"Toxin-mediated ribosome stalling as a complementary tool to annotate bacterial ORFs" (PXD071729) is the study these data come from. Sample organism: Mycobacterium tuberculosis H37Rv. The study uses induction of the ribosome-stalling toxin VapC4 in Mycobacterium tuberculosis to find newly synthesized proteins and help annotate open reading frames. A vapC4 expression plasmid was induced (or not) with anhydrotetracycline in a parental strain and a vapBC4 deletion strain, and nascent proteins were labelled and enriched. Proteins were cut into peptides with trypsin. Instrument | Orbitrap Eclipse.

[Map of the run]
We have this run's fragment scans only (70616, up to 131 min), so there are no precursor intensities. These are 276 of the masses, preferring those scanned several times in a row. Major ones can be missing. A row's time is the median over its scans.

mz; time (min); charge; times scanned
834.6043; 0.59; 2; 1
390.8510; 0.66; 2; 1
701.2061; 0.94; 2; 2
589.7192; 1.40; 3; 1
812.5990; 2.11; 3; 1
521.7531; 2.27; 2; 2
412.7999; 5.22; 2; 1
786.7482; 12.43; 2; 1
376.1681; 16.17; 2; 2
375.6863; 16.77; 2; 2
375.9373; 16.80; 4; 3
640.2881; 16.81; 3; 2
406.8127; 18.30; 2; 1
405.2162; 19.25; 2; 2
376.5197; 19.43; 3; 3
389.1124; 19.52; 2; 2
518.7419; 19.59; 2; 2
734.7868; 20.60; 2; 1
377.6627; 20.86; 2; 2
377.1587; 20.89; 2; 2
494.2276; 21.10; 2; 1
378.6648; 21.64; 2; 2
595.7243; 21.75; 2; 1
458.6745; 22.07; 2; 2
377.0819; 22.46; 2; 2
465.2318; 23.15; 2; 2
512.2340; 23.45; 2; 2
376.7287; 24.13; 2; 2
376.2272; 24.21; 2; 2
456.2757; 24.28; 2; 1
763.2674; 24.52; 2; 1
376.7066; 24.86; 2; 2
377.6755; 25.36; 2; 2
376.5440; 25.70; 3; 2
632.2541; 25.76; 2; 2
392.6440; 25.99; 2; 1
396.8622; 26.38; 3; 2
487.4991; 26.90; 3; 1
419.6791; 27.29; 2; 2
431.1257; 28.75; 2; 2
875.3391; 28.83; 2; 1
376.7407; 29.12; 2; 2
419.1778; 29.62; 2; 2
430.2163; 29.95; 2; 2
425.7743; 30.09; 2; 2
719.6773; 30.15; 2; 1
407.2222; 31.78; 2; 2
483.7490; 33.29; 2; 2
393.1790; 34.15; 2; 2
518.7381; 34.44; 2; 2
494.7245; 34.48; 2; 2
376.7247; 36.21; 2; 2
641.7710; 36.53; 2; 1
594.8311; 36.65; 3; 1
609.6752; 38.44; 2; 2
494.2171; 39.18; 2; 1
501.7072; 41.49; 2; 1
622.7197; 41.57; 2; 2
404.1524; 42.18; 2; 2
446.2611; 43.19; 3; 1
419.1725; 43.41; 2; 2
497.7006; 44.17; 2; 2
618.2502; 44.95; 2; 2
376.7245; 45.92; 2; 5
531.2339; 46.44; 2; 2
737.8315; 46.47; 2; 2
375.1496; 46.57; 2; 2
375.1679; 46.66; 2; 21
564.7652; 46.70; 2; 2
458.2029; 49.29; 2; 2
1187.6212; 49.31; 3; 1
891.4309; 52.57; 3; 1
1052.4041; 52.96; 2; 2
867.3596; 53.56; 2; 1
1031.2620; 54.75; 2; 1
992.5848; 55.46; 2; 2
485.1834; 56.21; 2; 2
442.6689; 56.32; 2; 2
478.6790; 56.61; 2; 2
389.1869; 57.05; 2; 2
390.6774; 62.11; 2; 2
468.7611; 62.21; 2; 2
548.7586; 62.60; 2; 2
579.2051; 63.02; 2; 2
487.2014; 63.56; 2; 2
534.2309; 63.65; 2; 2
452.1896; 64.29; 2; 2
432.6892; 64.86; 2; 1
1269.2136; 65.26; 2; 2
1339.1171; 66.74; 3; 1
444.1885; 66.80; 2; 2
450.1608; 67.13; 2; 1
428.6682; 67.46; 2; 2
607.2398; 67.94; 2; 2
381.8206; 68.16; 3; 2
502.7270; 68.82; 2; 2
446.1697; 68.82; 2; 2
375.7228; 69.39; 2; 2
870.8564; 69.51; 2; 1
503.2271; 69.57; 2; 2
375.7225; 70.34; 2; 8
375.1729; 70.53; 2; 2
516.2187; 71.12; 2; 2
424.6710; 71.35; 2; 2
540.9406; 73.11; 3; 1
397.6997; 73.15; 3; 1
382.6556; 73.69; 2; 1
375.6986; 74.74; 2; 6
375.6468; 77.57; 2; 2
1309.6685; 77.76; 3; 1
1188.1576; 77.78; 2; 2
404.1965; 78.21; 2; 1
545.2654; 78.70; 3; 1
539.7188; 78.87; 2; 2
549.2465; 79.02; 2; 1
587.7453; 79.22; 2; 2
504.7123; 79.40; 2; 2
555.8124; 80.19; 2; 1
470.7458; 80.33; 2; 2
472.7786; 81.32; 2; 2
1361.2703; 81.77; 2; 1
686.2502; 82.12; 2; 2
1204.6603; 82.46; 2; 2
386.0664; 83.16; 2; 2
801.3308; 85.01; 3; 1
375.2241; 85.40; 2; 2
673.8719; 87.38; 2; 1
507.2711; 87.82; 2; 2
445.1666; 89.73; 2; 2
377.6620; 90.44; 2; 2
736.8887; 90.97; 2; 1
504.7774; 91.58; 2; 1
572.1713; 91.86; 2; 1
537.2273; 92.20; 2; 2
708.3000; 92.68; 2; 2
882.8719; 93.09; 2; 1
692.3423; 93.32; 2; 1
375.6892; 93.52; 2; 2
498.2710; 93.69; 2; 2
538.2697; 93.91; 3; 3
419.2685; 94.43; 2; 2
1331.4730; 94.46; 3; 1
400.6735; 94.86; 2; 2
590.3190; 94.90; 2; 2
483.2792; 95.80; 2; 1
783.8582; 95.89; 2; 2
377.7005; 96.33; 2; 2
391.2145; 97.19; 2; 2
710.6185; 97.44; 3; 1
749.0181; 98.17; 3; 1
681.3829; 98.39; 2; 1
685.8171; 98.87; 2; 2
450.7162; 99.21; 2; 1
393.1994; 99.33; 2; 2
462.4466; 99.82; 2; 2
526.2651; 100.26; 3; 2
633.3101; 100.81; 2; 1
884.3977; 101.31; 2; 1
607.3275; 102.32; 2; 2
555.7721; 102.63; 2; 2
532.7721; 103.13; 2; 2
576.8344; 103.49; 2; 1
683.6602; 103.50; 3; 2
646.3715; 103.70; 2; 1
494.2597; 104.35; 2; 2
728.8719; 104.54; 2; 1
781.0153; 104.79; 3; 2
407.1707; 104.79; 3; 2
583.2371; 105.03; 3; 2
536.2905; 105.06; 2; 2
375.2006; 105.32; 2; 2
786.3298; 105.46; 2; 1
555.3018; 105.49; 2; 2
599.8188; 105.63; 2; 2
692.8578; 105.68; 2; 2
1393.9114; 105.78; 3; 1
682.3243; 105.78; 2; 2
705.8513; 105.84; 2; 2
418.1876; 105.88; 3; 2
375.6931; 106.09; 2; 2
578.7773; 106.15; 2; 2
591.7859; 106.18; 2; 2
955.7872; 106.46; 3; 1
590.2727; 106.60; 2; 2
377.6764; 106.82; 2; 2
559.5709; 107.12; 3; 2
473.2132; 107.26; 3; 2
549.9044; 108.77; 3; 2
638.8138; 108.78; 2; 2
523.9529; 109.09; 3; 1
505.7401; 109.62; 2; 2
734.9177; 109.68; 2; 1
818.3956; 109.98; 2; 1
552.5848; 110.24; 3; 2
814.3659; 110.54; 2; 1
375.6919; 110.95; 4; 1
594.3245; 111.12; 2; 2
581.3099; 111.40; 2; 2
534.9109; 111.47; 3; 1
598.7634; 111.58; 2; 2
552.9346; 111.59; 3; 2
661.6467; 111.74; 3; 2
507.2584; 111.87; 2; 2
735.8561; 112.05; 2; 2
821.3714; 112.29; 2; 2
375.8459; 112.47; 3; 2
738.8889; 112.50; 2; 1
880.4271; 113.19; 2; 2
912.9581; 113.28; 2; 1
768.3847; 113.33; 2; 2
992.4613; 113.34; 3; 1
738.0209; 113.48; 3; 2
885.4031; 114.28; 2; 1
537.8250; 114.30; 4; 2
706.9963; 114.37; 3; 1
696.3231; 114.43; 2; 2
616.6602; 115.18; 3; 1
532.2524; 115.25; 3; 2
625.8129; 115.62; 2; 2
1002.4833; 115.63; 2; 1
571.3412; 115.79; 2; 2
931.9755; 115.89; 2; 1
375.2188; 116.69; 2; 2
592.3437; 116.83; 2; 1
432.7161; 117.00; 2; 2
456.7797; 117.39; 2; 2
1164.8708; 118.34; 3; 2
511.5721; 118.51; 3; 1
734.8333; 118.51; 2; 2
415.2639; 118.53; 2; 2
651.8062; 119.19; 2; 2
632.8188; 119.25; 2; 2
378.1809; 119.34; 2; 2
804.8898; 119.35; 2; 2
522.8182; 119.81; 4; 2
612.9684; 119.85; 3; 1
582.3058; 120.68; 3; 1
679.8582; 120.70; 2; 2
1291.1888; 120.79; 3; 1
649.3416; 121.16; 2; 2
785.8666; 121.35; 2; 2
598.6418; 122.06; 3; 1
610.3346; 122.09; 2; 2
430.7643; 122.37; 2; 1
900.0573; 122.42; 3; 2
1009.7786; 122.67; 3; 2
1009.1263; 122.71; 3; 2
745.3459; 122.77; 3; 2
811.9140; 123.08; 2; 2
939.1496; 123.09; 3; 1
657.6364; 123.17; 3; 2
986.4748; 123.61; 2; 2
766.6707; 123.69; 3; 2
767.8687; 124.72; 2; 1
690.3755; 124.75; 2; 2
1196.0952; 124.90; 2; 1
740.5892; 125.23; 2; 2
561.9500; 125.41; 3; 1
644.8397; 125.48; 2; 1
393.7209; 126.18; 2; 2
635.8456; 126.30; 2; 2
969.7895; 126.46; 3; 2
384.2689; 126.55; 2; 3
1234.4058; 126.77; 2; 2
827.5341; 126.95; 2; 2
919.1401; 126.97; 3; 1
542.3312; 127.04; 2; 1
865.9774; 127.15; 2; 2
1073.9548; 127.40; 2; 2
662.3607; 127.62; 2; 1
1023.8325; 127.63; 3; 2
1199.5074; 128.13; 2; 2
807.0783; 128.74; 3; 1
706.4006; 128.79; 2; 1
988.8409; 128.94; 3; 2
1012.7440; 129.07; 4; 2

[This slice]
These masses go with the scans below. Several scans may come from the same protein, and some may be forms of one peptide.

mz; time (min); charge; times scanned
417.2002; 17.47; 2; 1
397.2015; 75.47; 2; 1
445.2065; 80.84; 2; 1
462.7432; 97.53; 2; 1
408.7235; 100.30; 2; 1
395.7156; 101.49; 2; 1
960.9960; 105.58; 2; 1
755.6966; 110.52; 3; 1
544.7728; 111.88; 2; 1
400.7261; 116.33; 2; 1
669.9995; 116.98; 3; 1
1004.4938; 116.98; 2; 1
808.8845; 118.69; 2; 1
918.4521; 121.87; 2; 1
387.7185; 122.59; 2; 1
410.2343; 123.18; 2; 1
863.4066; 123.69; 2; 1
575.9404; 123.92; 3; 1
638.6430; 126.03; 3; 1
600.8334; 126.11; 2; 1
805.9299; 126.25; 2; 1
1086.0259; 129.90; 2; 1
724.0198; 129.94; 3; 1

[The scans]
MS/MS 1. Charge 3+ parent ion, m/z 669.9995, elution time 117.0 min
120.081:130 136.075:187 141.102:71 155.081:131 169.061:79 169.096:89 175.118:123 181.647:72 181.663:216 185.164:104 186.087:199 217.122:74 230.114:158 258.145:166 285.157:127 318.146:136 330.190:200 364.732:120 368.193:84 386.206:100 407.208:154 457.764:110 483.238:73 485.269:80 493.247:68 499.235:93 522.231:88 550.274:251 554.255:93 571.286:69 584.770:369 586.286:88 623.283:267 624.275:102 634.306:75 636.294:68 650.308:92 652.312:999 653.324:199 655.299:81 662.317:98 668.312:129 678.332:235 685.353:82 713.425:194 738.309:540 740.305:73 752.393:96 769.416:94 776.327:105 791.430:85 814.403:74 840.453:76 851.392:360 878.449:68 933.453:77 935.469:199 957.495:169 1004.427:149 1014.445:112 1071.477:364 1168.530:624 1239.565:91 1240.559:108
Proposed peptides:
  ANVTANVVAPGYIDTDMTR 99%
Ion assignments:
1168.530: y10
738.309: y6
584.770: y10++
1071.477: y9
851.392: y7
623.283: y5
186.087: b2
653.324: b7-NH3
136.075: immonium Y
407.208: y3
318.146: internal PGY
155.081: internal PG
285.157: b3
175.118: y1
1014.445: y8
1240.559: y11 isotope
386.206: b4
752.393: b8-NH3
769.416: b8
554.255: b6-NH3
1239.565: y11
169.096: internal AP
522.231: y4
368.193: b4-H2O
169.061: b2-NH3
840.453: b9
141.102: internal AP-CO
571.286: b6

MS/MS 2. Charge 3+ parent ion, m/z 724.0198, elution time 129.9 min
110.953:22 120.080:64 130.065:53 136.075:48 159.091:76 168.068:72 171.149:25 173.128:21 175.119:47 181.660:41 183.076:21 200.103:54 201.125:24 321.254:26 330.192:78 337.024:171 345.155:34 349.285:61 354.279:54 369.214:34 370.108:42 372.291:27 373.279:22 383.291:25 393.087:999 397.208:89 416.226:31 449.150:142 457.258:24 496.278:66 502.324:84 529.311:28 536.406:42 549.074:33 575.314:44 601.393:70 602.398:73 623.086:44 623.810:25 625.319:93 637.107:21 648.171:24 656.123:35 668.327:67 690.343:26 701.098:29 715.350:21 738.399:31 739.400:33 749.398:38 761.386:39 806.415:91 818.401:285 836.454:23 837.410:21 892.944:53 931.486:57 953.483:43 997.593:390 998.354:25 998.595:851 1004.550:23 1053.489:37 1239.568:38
Proposed peptides:
  AQADPPGTVTDWIGADSLAER 90%
Ion assignments:
818.401: y8
159.091: immonium W
931.486: y9
200.103: b2
892.944: y17++
175.119: y1
575.314: y5
761.386: y7
1239.568: b12
1053.489: b11
690.343: y6
837.410: b9
183.076: b2-NH3

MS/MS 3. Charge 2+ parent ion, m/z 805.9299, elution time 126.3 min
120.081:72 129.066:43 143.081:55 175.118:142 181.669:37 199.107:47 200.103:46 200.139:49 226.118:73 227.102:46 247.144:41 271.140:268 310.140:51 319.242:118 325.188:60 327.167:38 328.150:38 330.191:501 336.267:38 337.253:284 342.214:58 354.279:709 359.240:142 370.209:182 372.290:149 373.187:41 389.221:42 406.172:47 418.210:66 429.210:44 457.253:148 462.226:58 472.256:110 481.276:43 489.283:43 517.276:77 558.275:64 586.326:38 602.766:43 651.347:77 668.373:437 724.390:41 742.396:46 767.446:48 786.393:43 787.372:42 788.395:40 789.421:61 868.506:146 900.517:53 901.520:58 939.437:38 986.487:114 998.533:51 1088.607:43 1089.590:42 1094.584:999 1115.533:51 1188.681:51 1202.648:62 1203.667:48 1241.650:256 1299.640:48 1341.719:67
Proposed peptides:
  AAQVFPETVPPDLAR 99%
Ion assignments:
1094.584: y10
668.373: y6
271.140: b3
1241.650: y11
370.209: b4
175.118: y1
359.240: y3
472.256: internal QVFP
651.347: y6-NH3
517.276: b5
120.081: immonium F
342.214: y3-NH3
143.081: b2
310.140: internal PPD
767.446: y7
489.283: a5
328.150: internal PET

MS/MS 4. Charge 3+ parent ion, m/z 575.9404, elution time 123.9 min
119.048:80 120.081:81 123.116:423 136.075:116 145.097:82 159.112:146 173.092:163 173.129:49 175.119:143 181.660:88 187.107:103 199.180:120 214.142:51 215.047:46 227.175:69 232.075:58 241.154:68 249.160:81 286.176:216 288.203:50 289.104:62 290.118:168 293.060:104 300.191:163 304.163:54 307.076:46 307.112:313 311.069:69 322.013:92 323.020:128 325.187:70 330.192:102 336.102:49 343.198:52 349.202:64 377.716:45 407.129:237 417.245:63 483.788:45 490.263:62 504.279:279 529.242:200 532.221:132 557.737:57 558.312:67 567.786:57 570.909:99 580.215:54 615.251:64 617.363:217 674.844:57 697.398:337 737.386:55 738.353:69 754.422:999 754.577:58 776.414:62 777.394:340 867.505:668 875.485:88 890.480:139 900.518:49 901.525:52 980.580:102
Proposed peptides:
  AC[Carbamidomethyl]FSNAGQLC[Carbamidomethyl]ISIER 99%
Ion assignments:
777.394: y6
504.279: y4
617.363: y5
175.119: y1
890.480: y7
120.081: immonium F
417.245: y3
232.075: b2
304.163: y2
580.215: b5

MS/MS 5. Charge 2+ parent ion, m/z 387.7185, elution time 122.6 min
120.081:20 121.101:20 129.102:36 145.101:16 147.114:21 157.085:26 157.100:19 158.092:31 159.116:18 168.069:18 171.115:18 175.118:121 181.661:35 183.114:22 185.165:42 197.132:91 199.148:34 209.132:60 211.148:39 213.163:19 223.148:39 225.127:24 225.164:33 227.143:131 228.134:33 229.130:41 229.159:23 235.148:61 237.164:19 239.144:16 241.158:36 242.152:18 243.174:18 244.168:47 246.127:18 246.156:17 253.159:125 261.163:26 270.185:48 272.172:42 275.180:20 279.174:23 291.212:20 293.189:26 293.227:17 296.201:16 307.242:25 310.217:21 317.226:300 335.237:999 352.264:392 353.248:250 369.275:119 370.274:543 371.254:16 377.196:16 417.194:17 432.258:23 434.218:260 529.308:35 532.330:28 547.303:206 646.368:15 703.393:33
Proposed peptides:
  AGVIGMAR 99%
Ion assignments:
434.218: y4
547.303: y5
175.118: y1
229.130: y2-NH3
228.134: b3
703.393: y7
158.092: y1-NH3
417.194: y4-NH3
246.156: y2
377.196: y3
646.368: y6

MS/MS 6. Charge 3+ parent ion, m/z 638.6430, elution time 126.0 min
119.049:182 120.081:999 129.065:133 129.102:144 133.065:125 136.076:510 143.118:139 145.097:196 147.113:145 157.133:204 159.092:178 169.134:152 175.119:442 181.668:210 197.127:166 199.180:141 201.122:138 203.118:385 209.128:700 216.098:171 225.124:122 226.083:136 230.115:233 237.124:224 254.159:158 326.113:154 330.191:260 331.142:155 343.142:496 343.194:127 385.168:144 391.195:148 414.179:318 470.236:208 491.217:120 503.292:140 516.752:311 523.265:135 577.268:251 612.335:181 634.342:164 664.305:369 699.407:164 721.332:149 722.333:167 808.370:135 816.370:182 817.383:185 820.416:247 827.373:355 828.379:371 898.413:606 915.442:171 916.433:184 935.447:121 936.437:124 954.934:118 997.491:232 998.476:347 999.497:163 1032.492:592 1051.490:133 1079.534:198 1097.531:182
Proposed peptides:
  TAGITDEQVVAYSWTDR via the M+2 peak 99%
Ion assignments:
898.413: y7
136.076: immonium Y
175.119: y1
828.379: y6 isotope
664.305: y5
827.373: y6
577.268: y4
230.115: b3
997.491: y8
1079.534: y9-NH3
145.097: a2
816.370: b8
159.092: immonium W
915.442: b9
391.195: y3
343.194: b4

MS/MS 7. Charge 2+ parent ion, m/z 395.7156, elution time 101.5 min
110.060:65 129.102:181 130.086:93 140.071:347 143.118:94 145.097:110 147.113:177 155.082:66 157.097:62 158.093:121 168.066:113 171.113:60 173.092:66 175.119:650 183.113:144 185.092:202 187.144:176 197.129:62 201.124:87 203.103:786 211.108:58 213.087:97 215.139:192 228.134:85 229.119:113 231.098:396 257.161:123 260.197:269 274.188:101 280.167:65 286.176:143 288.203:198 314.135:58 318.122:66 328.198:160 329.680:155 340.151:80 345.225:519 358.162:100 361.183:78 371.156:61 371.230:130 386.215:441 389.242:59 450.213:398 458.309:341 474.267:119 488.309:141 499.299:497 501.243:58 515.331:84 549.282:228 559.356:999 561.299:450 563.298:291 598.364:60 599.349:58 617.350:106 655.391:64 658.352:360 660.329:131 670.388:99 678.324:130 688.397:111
Relative to scan 5, this peptide measures about 15.99 Da heavier. Shared peaks include scan 5's b3 and y1. Moved by the same mass: that scan's y4 to 450.213, y5 to 563.298.
Proposed peptides:
  AGVIGM[Oxidation]AR 90%
Ion assignments:
175.119: y1
499.299: y5-CH4SO
386.215: y4-CH4SO
450.213: y4
563.298: y5
158.093: y1-NH3
228.134: b3
655.391: y7-CH4SO
598.364: y6-CH4SO
Probably mixed in: TETIAVR/2 at m/z 395.23, with b2 231.098, y2 274.188, y3 345.225, y4 458.309, y5 559.356, y6 688.397

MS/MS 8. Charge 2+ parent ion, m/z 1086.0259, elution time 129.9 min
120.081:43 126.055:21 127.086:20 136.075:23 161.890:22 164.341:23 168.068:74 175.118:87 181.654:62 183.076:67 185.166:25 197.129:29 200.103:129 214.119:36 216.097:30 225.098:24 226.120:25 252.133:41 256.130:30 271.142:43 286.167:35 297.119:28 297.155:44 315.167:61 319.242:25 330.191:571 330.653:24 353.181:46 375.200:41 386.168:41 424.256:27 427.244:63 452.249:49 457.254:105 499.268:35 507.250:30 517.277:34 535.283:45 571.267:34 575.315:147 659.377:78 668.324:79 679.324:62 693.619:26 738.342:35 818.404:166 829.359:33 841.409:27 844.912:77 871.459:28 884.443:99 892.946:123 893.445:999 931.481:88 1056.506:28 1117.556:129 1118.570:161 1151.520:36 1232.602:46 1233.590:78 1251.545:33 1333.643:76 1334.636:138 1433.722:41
Proposed peptides:
  AQADPPGTVTDWIGADSLAER via the M+1 peak 99%
Ion assignments:
893.445: y17++ isotope
818.404: y8
575.315: y5
1334.636: b13-H2O
1117.556: y10
200.103: b2
892.946: y17++
884.443: y17-NH3++
931.481: y9
175.118: y1
1333.643: y12
183.076: b2-NH3
452.249: internal PPGTV
353.181: internal PPGT
1232.602: y11
271.142: b3
252.133: internal PPG
386.168: b4
375.200: y3
738.342: b8
256.130: internal PGT

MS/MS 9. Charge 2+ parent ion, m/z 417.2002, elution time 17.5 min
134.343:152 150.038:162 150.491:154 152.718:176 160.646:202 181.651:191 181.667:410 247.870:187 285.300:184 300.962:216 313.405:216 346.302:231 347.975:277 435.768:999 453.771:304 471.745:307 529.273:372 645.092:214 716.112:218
Proposed peptides: unidentified

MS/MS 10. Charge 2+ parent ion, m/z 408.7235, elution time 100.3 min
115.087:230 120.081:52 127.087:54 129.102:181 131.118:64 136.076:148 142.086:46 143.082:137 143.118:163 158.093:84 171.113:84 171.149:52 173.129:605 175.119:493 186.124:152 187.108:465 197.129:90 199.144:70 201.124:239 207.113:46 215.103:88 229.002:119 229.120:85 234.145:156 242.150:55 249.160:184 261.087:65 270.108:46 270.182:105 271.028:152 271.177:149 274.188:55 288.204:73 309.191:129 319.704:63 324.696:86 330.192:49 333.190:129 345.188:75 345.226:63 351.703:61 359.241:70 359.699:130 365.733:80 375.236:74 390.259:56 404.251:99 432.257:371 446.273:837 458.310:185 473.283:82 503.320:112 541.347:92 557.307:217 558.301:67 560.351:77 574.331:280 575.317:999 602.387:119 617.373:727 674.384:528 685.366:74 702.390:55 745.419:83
Proposed peptides:
  NPM[Oxidation]IVAR 90%
Ion assignments:
175.119: y1
458.310: y4
541.347: y5-CH4SO
158.093: y1-NH3
685.366: y6-NH3
319.704: y6-CH4SO++
345.226: y3
351.703: y6++
Probably mixed in: SLGKVGTR/2 at m/z 409.25, with b2 201.124, y3 333.190, y4 432.257, y5 560.351, y6 617.373

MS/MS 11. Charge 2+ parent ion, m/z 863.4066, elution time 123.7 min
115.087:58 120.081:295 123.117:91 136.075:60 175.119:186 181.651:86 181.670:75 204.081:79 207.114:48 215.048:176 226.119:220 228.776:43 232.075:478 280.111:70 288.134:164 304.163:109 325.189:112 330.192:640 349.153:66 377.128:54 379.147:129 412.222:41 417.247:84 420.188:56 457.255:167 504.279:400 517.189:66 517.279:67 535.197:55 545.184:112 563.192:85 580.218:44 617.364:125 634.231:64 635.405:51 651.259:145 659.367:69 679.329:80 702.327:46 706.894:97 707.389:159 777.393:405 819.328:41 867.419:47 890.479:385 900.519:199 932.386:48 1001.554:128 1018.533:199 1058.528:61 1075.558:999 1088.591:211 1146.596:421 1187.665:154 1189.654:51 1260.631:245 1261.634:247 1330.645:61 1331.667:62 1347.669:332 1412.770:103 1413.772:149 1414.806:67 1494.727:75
The same neutral mass as scan 4, in a different charge state and at about the same time. Shared peaks include that scan's b5, y1, y2, y3, y4, y5, y6 and y7.
Proposed peptides:
  AC[Carbamidomethyl]FSNAGQLC[Carbamidomethyl]ISIER 99%
Ion assignments:
1075.558: y9
232.075: b2
1146.596: y10
777.393: y6
504.279: y4
890.479: y7
1347.669: y12
120.081: immonium F
1261.634: y11 isotope
1260.631: y11
1018.533: y8
175.119: y1
651.259: b6
379.147: b3
617.364: y5
304.163: y2
563.192: b5-NH3
417.247: y3
204.081: a2
1494.727: y13
349.153: internal FSN
634.231: b6-NH3
1330.645: y12-NH3
1058.528: y9-NH3
420.188: internal FSNA
932.386: b9-NH3
580.218: b5

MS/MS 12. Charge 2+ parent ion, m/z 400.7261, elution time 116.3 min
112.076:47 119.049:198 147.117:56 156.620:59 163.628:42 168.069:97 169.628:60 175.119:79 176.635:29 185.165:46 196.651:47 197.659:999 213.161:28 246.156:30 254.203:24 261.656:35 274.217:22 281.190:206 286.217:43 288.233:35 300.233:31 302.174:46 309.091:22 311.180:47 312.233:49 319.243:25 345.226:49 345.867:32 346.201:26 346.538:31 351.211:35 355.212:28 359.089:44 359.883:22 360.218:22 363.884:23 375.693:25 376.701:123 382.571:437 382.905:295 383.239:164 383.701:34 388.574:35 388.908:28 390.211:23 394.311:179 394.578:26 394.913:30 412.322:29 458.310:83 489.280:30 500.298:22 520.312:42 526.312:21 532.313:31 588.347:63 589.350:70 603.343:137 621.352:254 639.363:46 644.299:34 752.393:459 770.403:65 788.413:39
Relative to scan 10, the neutral mass is about 15.99 Da lighter. The peaks in common include scan 10's y1, y3 and y4.
Proposed peptides:
  NPMIVAR 90%
Ion assignments:
458.310: y4
175.119: y1
589.350: y5
345.226: y3
246.156: y2

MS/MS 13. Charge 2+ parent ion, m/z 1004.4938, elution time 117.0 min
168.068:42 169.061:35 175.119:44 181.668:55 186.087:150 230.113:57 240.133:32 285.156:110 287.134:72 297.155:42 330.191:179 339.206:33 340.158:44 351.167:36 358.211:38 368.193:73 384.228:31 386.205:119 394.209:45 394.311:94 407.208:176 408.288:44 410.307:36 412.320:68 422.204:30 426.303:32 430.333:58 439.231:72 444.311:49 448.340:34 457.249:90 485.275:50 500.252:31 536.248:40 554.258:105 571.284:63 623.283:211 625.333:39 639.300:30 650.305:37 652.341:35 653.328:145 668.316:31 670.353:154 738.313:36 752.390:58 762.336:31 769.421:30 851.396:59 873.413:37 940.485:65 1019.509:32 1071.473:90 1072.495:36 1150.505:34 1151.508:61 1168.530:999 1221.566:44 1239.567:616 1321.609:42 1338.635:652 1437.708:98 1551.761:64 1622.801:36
Same neutral mass as scan 1, at another charge and at about the same time. The peaks in common include that scan's y1, y3, y5, y6, y7, y9, y10 and y11.
Proposed peptides:
  ANVTANVVAPGYIDTDMTR 99%
Ion assignments:
1168.530: y10
1338.635: y12
1239.567: y11
623.283: y5
407.208: y3
670.353: b7
186.087: b2
653.328: b7-NH3
386.205: b4
285.156: b3
554.258: b6-NH3
1437.708: y13
1071.473: y9
368.193: b4-H2O
287.134: internal TAN
439.231: b5-H2O
1551.761: y14
571.284: b6
1151.508: y10-NH3
851.396: y7
752.390: b8-NH3
1221.566: y11-H2O
175.119: y1
1321.609: y12-NH3
536.248: y9++
358.211: a4
738.313: y6
1622.801: y15
169.061: b2-NH3
652.341: b7-H2O
384.228: internal ANVV
769.421: b8

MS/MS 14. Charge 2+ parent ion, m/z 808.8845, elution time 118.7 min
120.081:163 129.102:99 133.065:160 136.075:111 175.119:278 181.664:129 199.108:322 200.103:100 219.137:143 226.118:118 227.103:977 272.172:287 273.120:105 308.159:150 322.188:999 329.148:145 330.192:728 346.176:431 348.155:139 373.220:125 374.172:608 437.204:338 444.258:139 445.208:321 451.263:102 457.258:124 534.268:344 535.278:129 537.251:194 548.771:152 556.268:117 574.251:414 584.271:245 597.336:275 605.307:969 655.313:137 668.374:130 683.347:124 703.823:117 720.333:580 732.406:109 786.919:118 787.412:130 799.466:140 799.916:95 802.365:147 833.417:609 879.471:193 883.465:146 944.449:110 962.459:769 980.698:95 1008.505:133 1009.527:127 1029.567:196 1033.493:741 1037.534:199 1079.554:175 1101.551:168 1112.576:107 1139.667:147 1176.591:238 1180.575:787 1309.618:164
Proposed peptides:
  [Gln->pyro-Glu]-QVPEFAELDAPDFR 99%
Ion assignments:
322.188: y2
227.103: internal PE
605.307: y5
962.459: y8
1033.493: y9
833.417: y7
374.172: internal PEF
720.333: y6
574.251: internal PEFAE
534.268: y4
437.204: b4
199.108: internal PE-CO
445.208: internal PEFA
175.119: y1
584.271: b5
1309.618: y11
120.081: immonium F
308.159: b3
348.155: internal EFA
655.313: b6
944.449: y8-H2O
Probably mixed in: AQEIM[Oxidation]TELEIAPTR/2 at m/z 809.41, with b2 200.103, b3 329.148, y3 373.220, y4 444.258, y7 799.466, y10 1176.591

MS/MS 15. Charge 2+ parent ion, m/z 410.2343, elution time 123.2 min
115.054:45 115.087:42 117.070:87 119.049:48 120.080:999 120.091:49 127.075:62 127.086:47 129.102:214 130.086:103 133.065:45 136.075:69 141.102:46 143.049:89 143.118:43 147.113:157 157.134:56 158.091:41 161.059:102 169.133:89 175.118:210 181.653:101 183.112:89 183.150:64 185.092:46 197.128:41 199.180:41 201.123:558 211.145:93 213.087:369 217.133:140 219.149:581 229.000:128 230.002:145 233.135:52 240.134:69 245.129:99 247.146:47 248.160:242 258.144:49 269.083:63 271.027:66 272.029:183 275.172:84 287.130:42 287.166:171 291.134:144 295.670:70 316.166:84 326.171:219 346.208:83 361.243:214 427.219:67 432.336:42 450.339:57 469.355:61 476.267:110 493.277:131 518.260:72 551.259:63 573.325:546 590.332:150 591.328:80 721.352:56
Proposed peptides:
  FVPDLTK 98%
Ion assignments:
120.080: immonium F
219.149: a2
573.325: y5
248.160: y2
326.171: internal PDL
361.243: y3
129.102: y1-H2O
287.166: y5++
147.113: y1
476.267: y4
130.086: y1-NH3
427.219: internal PDLT
247.146: b2

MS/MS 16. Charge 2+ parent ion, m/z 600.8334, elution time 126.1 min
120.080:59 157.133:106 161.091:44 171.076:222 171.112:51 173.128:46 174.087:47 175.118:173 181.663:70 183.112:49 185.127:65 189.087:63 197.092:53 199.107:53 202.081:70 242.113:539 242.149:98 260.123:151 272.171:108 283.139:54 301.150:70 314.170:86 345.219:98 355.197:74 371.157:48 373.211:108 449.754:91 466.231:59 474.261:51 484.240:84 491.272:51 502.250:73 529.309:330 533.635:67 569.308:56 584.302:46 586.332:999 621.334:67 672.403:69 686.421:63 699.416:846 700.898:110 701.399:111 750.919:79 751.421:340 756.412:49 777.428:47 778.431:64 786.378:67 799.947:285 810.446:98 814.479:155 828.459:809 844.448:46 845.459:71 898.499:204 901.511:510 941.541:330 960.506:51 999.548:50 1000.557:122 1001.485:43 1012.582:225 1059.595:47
Proposed peptides:
  STALELGPSGIR 99%
Ion assignments:
586.332: y6
699.416: y7
828.459: y8
242.113: b3-H2O
941.541: y9
529.309: y5
1012.582: y10
171.076: b2-H2O
175.118: y1
260.123: b3
373.211: b4
157.133: internal AL-CO
345.219: y3
810.446: y8-H2O
314.170: internal ALE
484.240: b5-H2O
355.197: b4-H2O
502.250: b5
185.127: internal AL
189.087: b2
569.308: y6-NH3
171.112: internal LG
161.091: a2
Probably mixed in: NSVSGAVEVLAR/2 at m/z 601.33, with b2 202.081, b3 301.150, y6 686.421, y8 814.479, y9 901.511

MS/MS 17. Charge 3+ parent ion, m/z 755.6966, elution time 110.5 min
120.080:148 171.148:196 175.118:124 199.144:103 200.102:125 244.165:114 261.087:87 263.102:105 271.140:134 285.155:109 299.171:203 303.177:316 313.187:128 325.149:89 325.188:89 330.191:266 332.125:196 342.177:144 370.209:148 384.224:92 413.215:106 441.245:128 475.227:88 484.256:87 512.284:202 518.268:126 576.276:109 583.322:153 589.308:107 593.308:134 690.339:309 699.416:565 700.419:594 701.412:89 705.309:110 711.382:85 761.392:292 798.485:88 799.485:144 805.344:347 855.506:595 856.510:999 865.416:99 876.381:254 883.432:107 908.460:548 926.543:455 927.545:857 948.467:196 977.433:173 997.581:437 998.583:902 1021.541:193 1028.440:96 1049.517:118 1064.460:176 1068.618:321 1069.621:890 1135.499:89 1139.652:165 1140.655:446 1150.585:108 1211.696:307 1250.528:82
Proposed peptides:
  VVSANGQVLFDASTADNTGDQR 90%
Ion assignments:
805.344: y7
303.177: y2
876.381: y8
171.148: a2
1064.460: y10
977.433: y9
120.080: immonium F
175.118: y1
576.276: y5
199.144: b2
1135.499: y11
475.227: y4
1250.528: y12
Probably mixed in: VAQAAAAAGVPTAALAR/2 at m/z 754.93, with b3 299.171, b4 370.209, b5 441.245, b6 512.284, b7 583.322, y7 699.416, b9 711.382, y8 798.485, y9 855.506, y10 926.543, y11 997.581, y12 1068.618, y13 1139.652

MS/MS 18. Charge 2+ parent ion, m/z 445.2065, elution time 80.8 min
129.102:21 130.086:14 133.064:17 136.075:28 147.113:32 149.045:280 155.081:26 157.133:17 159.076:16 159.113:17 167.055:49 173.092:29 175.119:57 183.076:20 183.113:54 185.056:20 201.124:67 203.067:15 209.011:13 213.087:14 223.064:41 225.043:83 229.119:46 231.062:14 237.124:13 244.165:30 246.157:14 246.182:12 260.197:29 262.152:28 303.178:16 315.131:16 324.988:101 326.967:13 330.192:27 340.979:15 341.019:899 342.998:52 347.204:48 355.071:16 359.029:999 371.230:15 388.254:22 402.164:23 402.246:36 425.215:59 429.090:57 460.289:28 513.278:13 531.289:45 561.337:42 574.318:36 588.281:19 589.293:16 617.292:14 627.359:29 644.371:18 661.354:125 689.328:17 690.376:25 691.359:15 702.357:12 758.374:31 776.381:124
Proposed peptides:
  EATYYSR 90%
Ion assignments:
425.215: y3
175.119: y1
173.092: a2
136.075: immonium Y
262.152: y2
183.076: b2-H2O
588.281: y4
689.328: y5
Probably mixed in: LDSGEQLK/2 at m/z 445.23, with y1 147.113, b2 229.119, y2 260.197, y3 388.254, y5 574.318, y6 661.354, y7 776.381

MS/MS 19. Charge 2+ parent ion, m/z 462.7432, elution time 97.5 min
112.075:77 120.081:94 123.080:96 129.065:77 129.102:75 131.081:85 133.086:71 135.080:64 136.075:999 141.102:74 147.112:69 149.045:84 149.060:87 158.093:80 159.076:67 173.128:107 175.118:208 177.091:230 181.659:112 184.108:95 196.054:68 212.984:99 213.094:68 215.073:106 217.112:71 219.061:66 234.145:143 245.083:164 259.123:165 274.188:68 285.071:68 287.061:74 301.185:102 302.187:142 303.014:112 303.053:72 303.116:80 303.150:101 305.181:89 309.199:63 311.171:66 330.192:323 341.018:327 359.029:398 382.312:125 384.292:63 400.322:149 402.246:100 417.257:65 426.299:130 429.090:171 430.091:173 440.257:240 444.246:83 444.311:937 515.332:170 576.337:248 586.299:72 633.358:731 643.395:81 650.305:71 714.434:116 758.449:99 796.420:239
Proposed peptides:
  GAYGISAASK 99%
Ion assignments:
136.075: immonium Y
633.358: y7
576.337: y6
796.420: y8
234.145: y2
305.181: y3
129.065: b2
129.102: y1-H2O
147.112: y1

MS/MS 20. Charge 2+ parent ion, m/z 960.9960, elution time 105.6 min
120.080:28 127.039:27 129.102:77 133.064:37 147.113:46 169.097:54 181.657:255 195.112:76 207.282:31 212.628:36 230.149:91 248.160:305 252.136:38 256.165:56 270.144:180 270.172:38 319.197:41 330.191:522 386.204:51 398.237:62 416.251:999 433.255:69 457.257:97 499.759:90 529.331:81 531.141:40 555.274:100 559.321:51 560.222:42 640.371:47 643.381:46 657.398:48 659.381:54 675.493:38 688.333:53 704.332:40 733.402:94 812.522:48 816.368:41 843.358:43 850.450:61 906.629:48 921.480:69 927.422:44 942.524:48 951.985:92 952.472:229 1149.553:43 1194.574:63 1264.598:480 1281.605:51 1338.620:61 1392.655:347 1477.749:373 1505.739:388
Proposed peptides:
  [Gln->pyro-Glu]-QTAPPVRPMTSDQLPATK 90%
Ion assignments:
416.251: y4
1264.598: b12
1505.739: b14
1477.749: a14
1392.655: b13
248.160: y2
270.144: internal TAP
733.402: b7
951.985: parent-H2O++
230.149: y2-H2O
529.331: y5
129.102: y1-H2O
195.112: internal PP
398.237: y4-H2O
169.097: internal AP
657.398: y6
640.371: y6-NH3
147.113: y1
319.197: y3
252.136: internal TAP-H2O

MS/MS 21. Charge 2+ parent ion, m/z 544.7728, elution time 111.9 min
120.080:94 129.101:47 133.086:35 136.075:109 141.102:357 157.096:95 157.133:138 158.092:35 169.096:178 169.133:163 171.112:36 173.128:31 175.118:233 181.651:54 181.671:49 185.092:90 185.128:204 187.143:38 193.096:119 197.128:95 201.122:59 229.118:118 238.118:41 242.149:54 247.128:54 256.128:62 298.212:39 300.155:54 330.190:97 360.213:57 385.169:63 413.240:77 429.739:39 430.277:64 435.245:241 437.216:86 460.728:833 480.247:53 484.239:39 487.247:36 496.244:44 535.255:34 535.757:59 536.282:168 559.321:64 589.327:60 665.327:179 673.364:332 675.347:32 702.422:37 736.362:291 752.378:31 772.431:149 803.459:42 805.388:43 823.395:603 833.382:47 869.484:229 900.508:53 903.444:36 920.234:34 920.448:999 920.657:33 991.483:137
Proposed peptides:
  PAPSAEVFDR 99%
Ion assignments:
920.448: y8
460.728: y8++
823.395: y7
141.102: a2
736.362: y6
175.118: y1
665.327: y5
169.096: b2
536.282: y4
991.483: y9
229.118: internal EV
157.096: internal PS-CO
120.080: immonium F
185.092: internal PS
437.216: y3
385.169: internal PSAE
256.128: internal APS
201.122: internal EV-CO
300.155: internal AEV
496.244: y9++
805.388: y7-H2O
238.118: internal APS-H2O
484.239: internal PSAEV
158.092: y1-NH3
535.255: b6-H2O

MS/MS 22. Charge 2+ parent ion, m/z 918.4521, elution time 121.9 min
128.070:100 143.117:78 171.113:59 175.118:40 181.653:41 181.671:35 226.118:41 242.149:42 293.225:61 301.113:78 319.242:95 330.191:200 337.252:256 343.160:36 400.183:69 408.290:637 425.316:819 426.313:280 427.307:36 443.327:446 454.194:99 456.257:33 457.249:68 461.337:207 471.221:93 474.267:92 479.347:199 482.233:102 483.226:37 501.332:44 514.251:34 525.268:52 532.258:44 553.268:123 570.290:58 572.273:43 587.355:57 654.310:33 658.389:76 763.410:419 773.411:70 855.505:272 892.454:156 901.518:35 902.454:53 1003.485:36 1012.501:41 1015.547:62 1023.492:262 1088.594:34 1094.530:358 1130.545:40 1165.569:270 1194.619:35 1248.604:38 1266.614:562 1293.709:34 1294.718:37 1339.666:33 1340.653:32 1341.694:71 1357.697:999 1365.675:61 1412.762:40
Proposed peptides:
  AVADNVTAAMEPIAGYSR 99%
Ion assignments:
1266.614: y12
763.410: y7
1094.530: y10
1165.569: y11
1023.492: y9
892.454: y8
553.268: y5
482.233: y4
454.194: b5-NH3
471.221: b5
301.113: internal ADN
143.117: a2
400.183: internal VADN
1365.675: y13
171.113: b2
570.290: b6
242.149: b3
175.118: y1
1248.604: y12-H2O
654.310: b7-NH3

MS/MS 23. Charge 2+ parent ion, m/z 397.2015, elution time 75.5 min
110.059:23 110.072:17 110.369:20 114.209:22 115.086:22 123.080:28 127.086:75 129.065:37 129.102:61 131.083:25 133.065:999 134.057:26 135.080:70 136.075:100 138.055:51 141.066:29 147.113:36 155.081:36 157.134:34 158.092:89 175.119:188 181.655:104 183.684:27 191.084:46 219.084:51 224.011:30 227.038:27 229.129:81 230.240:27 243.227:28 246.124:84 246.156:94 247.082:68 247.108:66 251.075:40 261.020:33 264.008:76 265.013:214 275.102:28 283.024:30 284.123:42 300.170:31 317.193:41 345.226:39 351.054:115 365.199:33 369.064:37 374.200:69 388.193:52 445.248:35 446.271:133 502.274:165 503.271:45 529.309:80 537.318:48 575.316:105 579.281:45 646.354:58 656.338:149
Proposed peptides:
  QYGGAAAR 99%
Ion assignments:
175.119: y1
502.274: y6
136.075: immonium Y
246.156: y2
158.092: y1-NH3
229.129: y2-NH3
388.193: parent-H2O++
317.193: y3
445.248: y5
300.170: y3-NH3
275.102: b2-NH3
Probably mixed in: M[Oxidation]AETVAR/2 at m/z 397.20, with y3 345.226, y4 446.271, y5 575.316, y6 646.354

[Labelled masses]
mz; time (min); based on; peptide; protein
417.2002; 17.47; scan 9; unlabelled; -
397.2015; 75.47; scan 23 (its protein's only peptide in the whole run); QYGGAAAR; yrbE1B (rests on one peptide)
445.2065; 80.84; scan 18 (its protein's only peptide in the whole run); EATYYSR; hisI (rests on one peptide)
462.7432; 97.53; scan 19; GAYGISAASK; ponA1
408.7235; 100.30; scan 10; NPM[Oxidation]IVAR; gabD2
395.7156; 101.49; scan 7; AGVIGM[Oxidation]AR; mabA
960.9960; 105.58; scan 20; [Gln->pyro-Glu]-QTAPPVRPMTSDQLPATK; Conserved protein (I6XDU8)
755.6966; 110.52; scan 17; VVSANGQVLFDASTADNTGDQR; ponA1
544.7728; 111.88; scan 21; PAPSAEVFDR; gabD2
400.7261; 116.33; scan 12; NPMIVAR; gabD2
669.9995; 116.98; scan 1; ANVTANVVAPGYIDTDMTR; mabA
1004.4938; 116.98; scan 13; ANVTANVVAPGYIDTDMTR; mabA
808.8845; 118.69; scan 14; [Gln->pyro-Glu]-QVPEFAELDAPDFR; fadD13
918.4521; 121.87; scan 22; AVADNVTAAMEPIAGYSR; ponA1
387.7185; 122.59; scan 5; AGVIGMAR; mabA
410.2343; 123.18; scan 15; FVPDLTK; Conserved protein (O06790)
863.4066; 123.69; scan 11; AC[Carbamidomethyl]FSNAGQLC[Carbamidomethyl]ISIER; gabD2
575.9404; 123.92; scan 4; AC[Carbamidomethyl]FSNAGQLC[Carbamidomethyl]ISIER; gabD2
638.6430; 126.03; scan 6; TAGITDEQVVAYSWTDR via the M+2 peak; Conserved protein (I6X9Y7)
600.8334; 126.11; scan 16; STALELGPSGIR; fabG3
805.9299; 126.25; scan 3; AAQVFPETVPPDLAR; ponA1
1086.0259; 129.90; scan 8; AQADPPGTVTDWIGADSLAER via the M+1 peak; fadD13
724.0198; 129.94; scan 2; AQADPPGTVTDWIGADSLAER; fadD13

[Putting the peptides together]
- Scans 1, 5, 7 and 13: 2 peptides of 3-oxoacyl-[acyl-carrier-protein] reductase MabA (mabA, P9WGT3). These scans cover residues 158-165 and 174-192 of its 247 residues.
- Scans 2, 8 and 14: 2 peptides of Long-chain-fatty-acid--CoA ligase FadD13 (fadD13, P9WQ37). These scans cover residues 120-140 and 260-273 of its 503 residues.
- Scans 3, 17, 19 and 22: 4 peptides of Penicillin-binding protein 1A (ponA1, P71707). These scans cover residues 302-311, 371-385, 626-647 and 651-668 of its 820 residues.
- Scans 4, 10, 11, 12 and 21: 3 peptides of Putative succinate-semialdehyde dehydrogenase [NADP(+)] 2 (gabD2, P9WNX7). These scans cover residues 2-11, 259-265 and 279-293 of its 518 residues.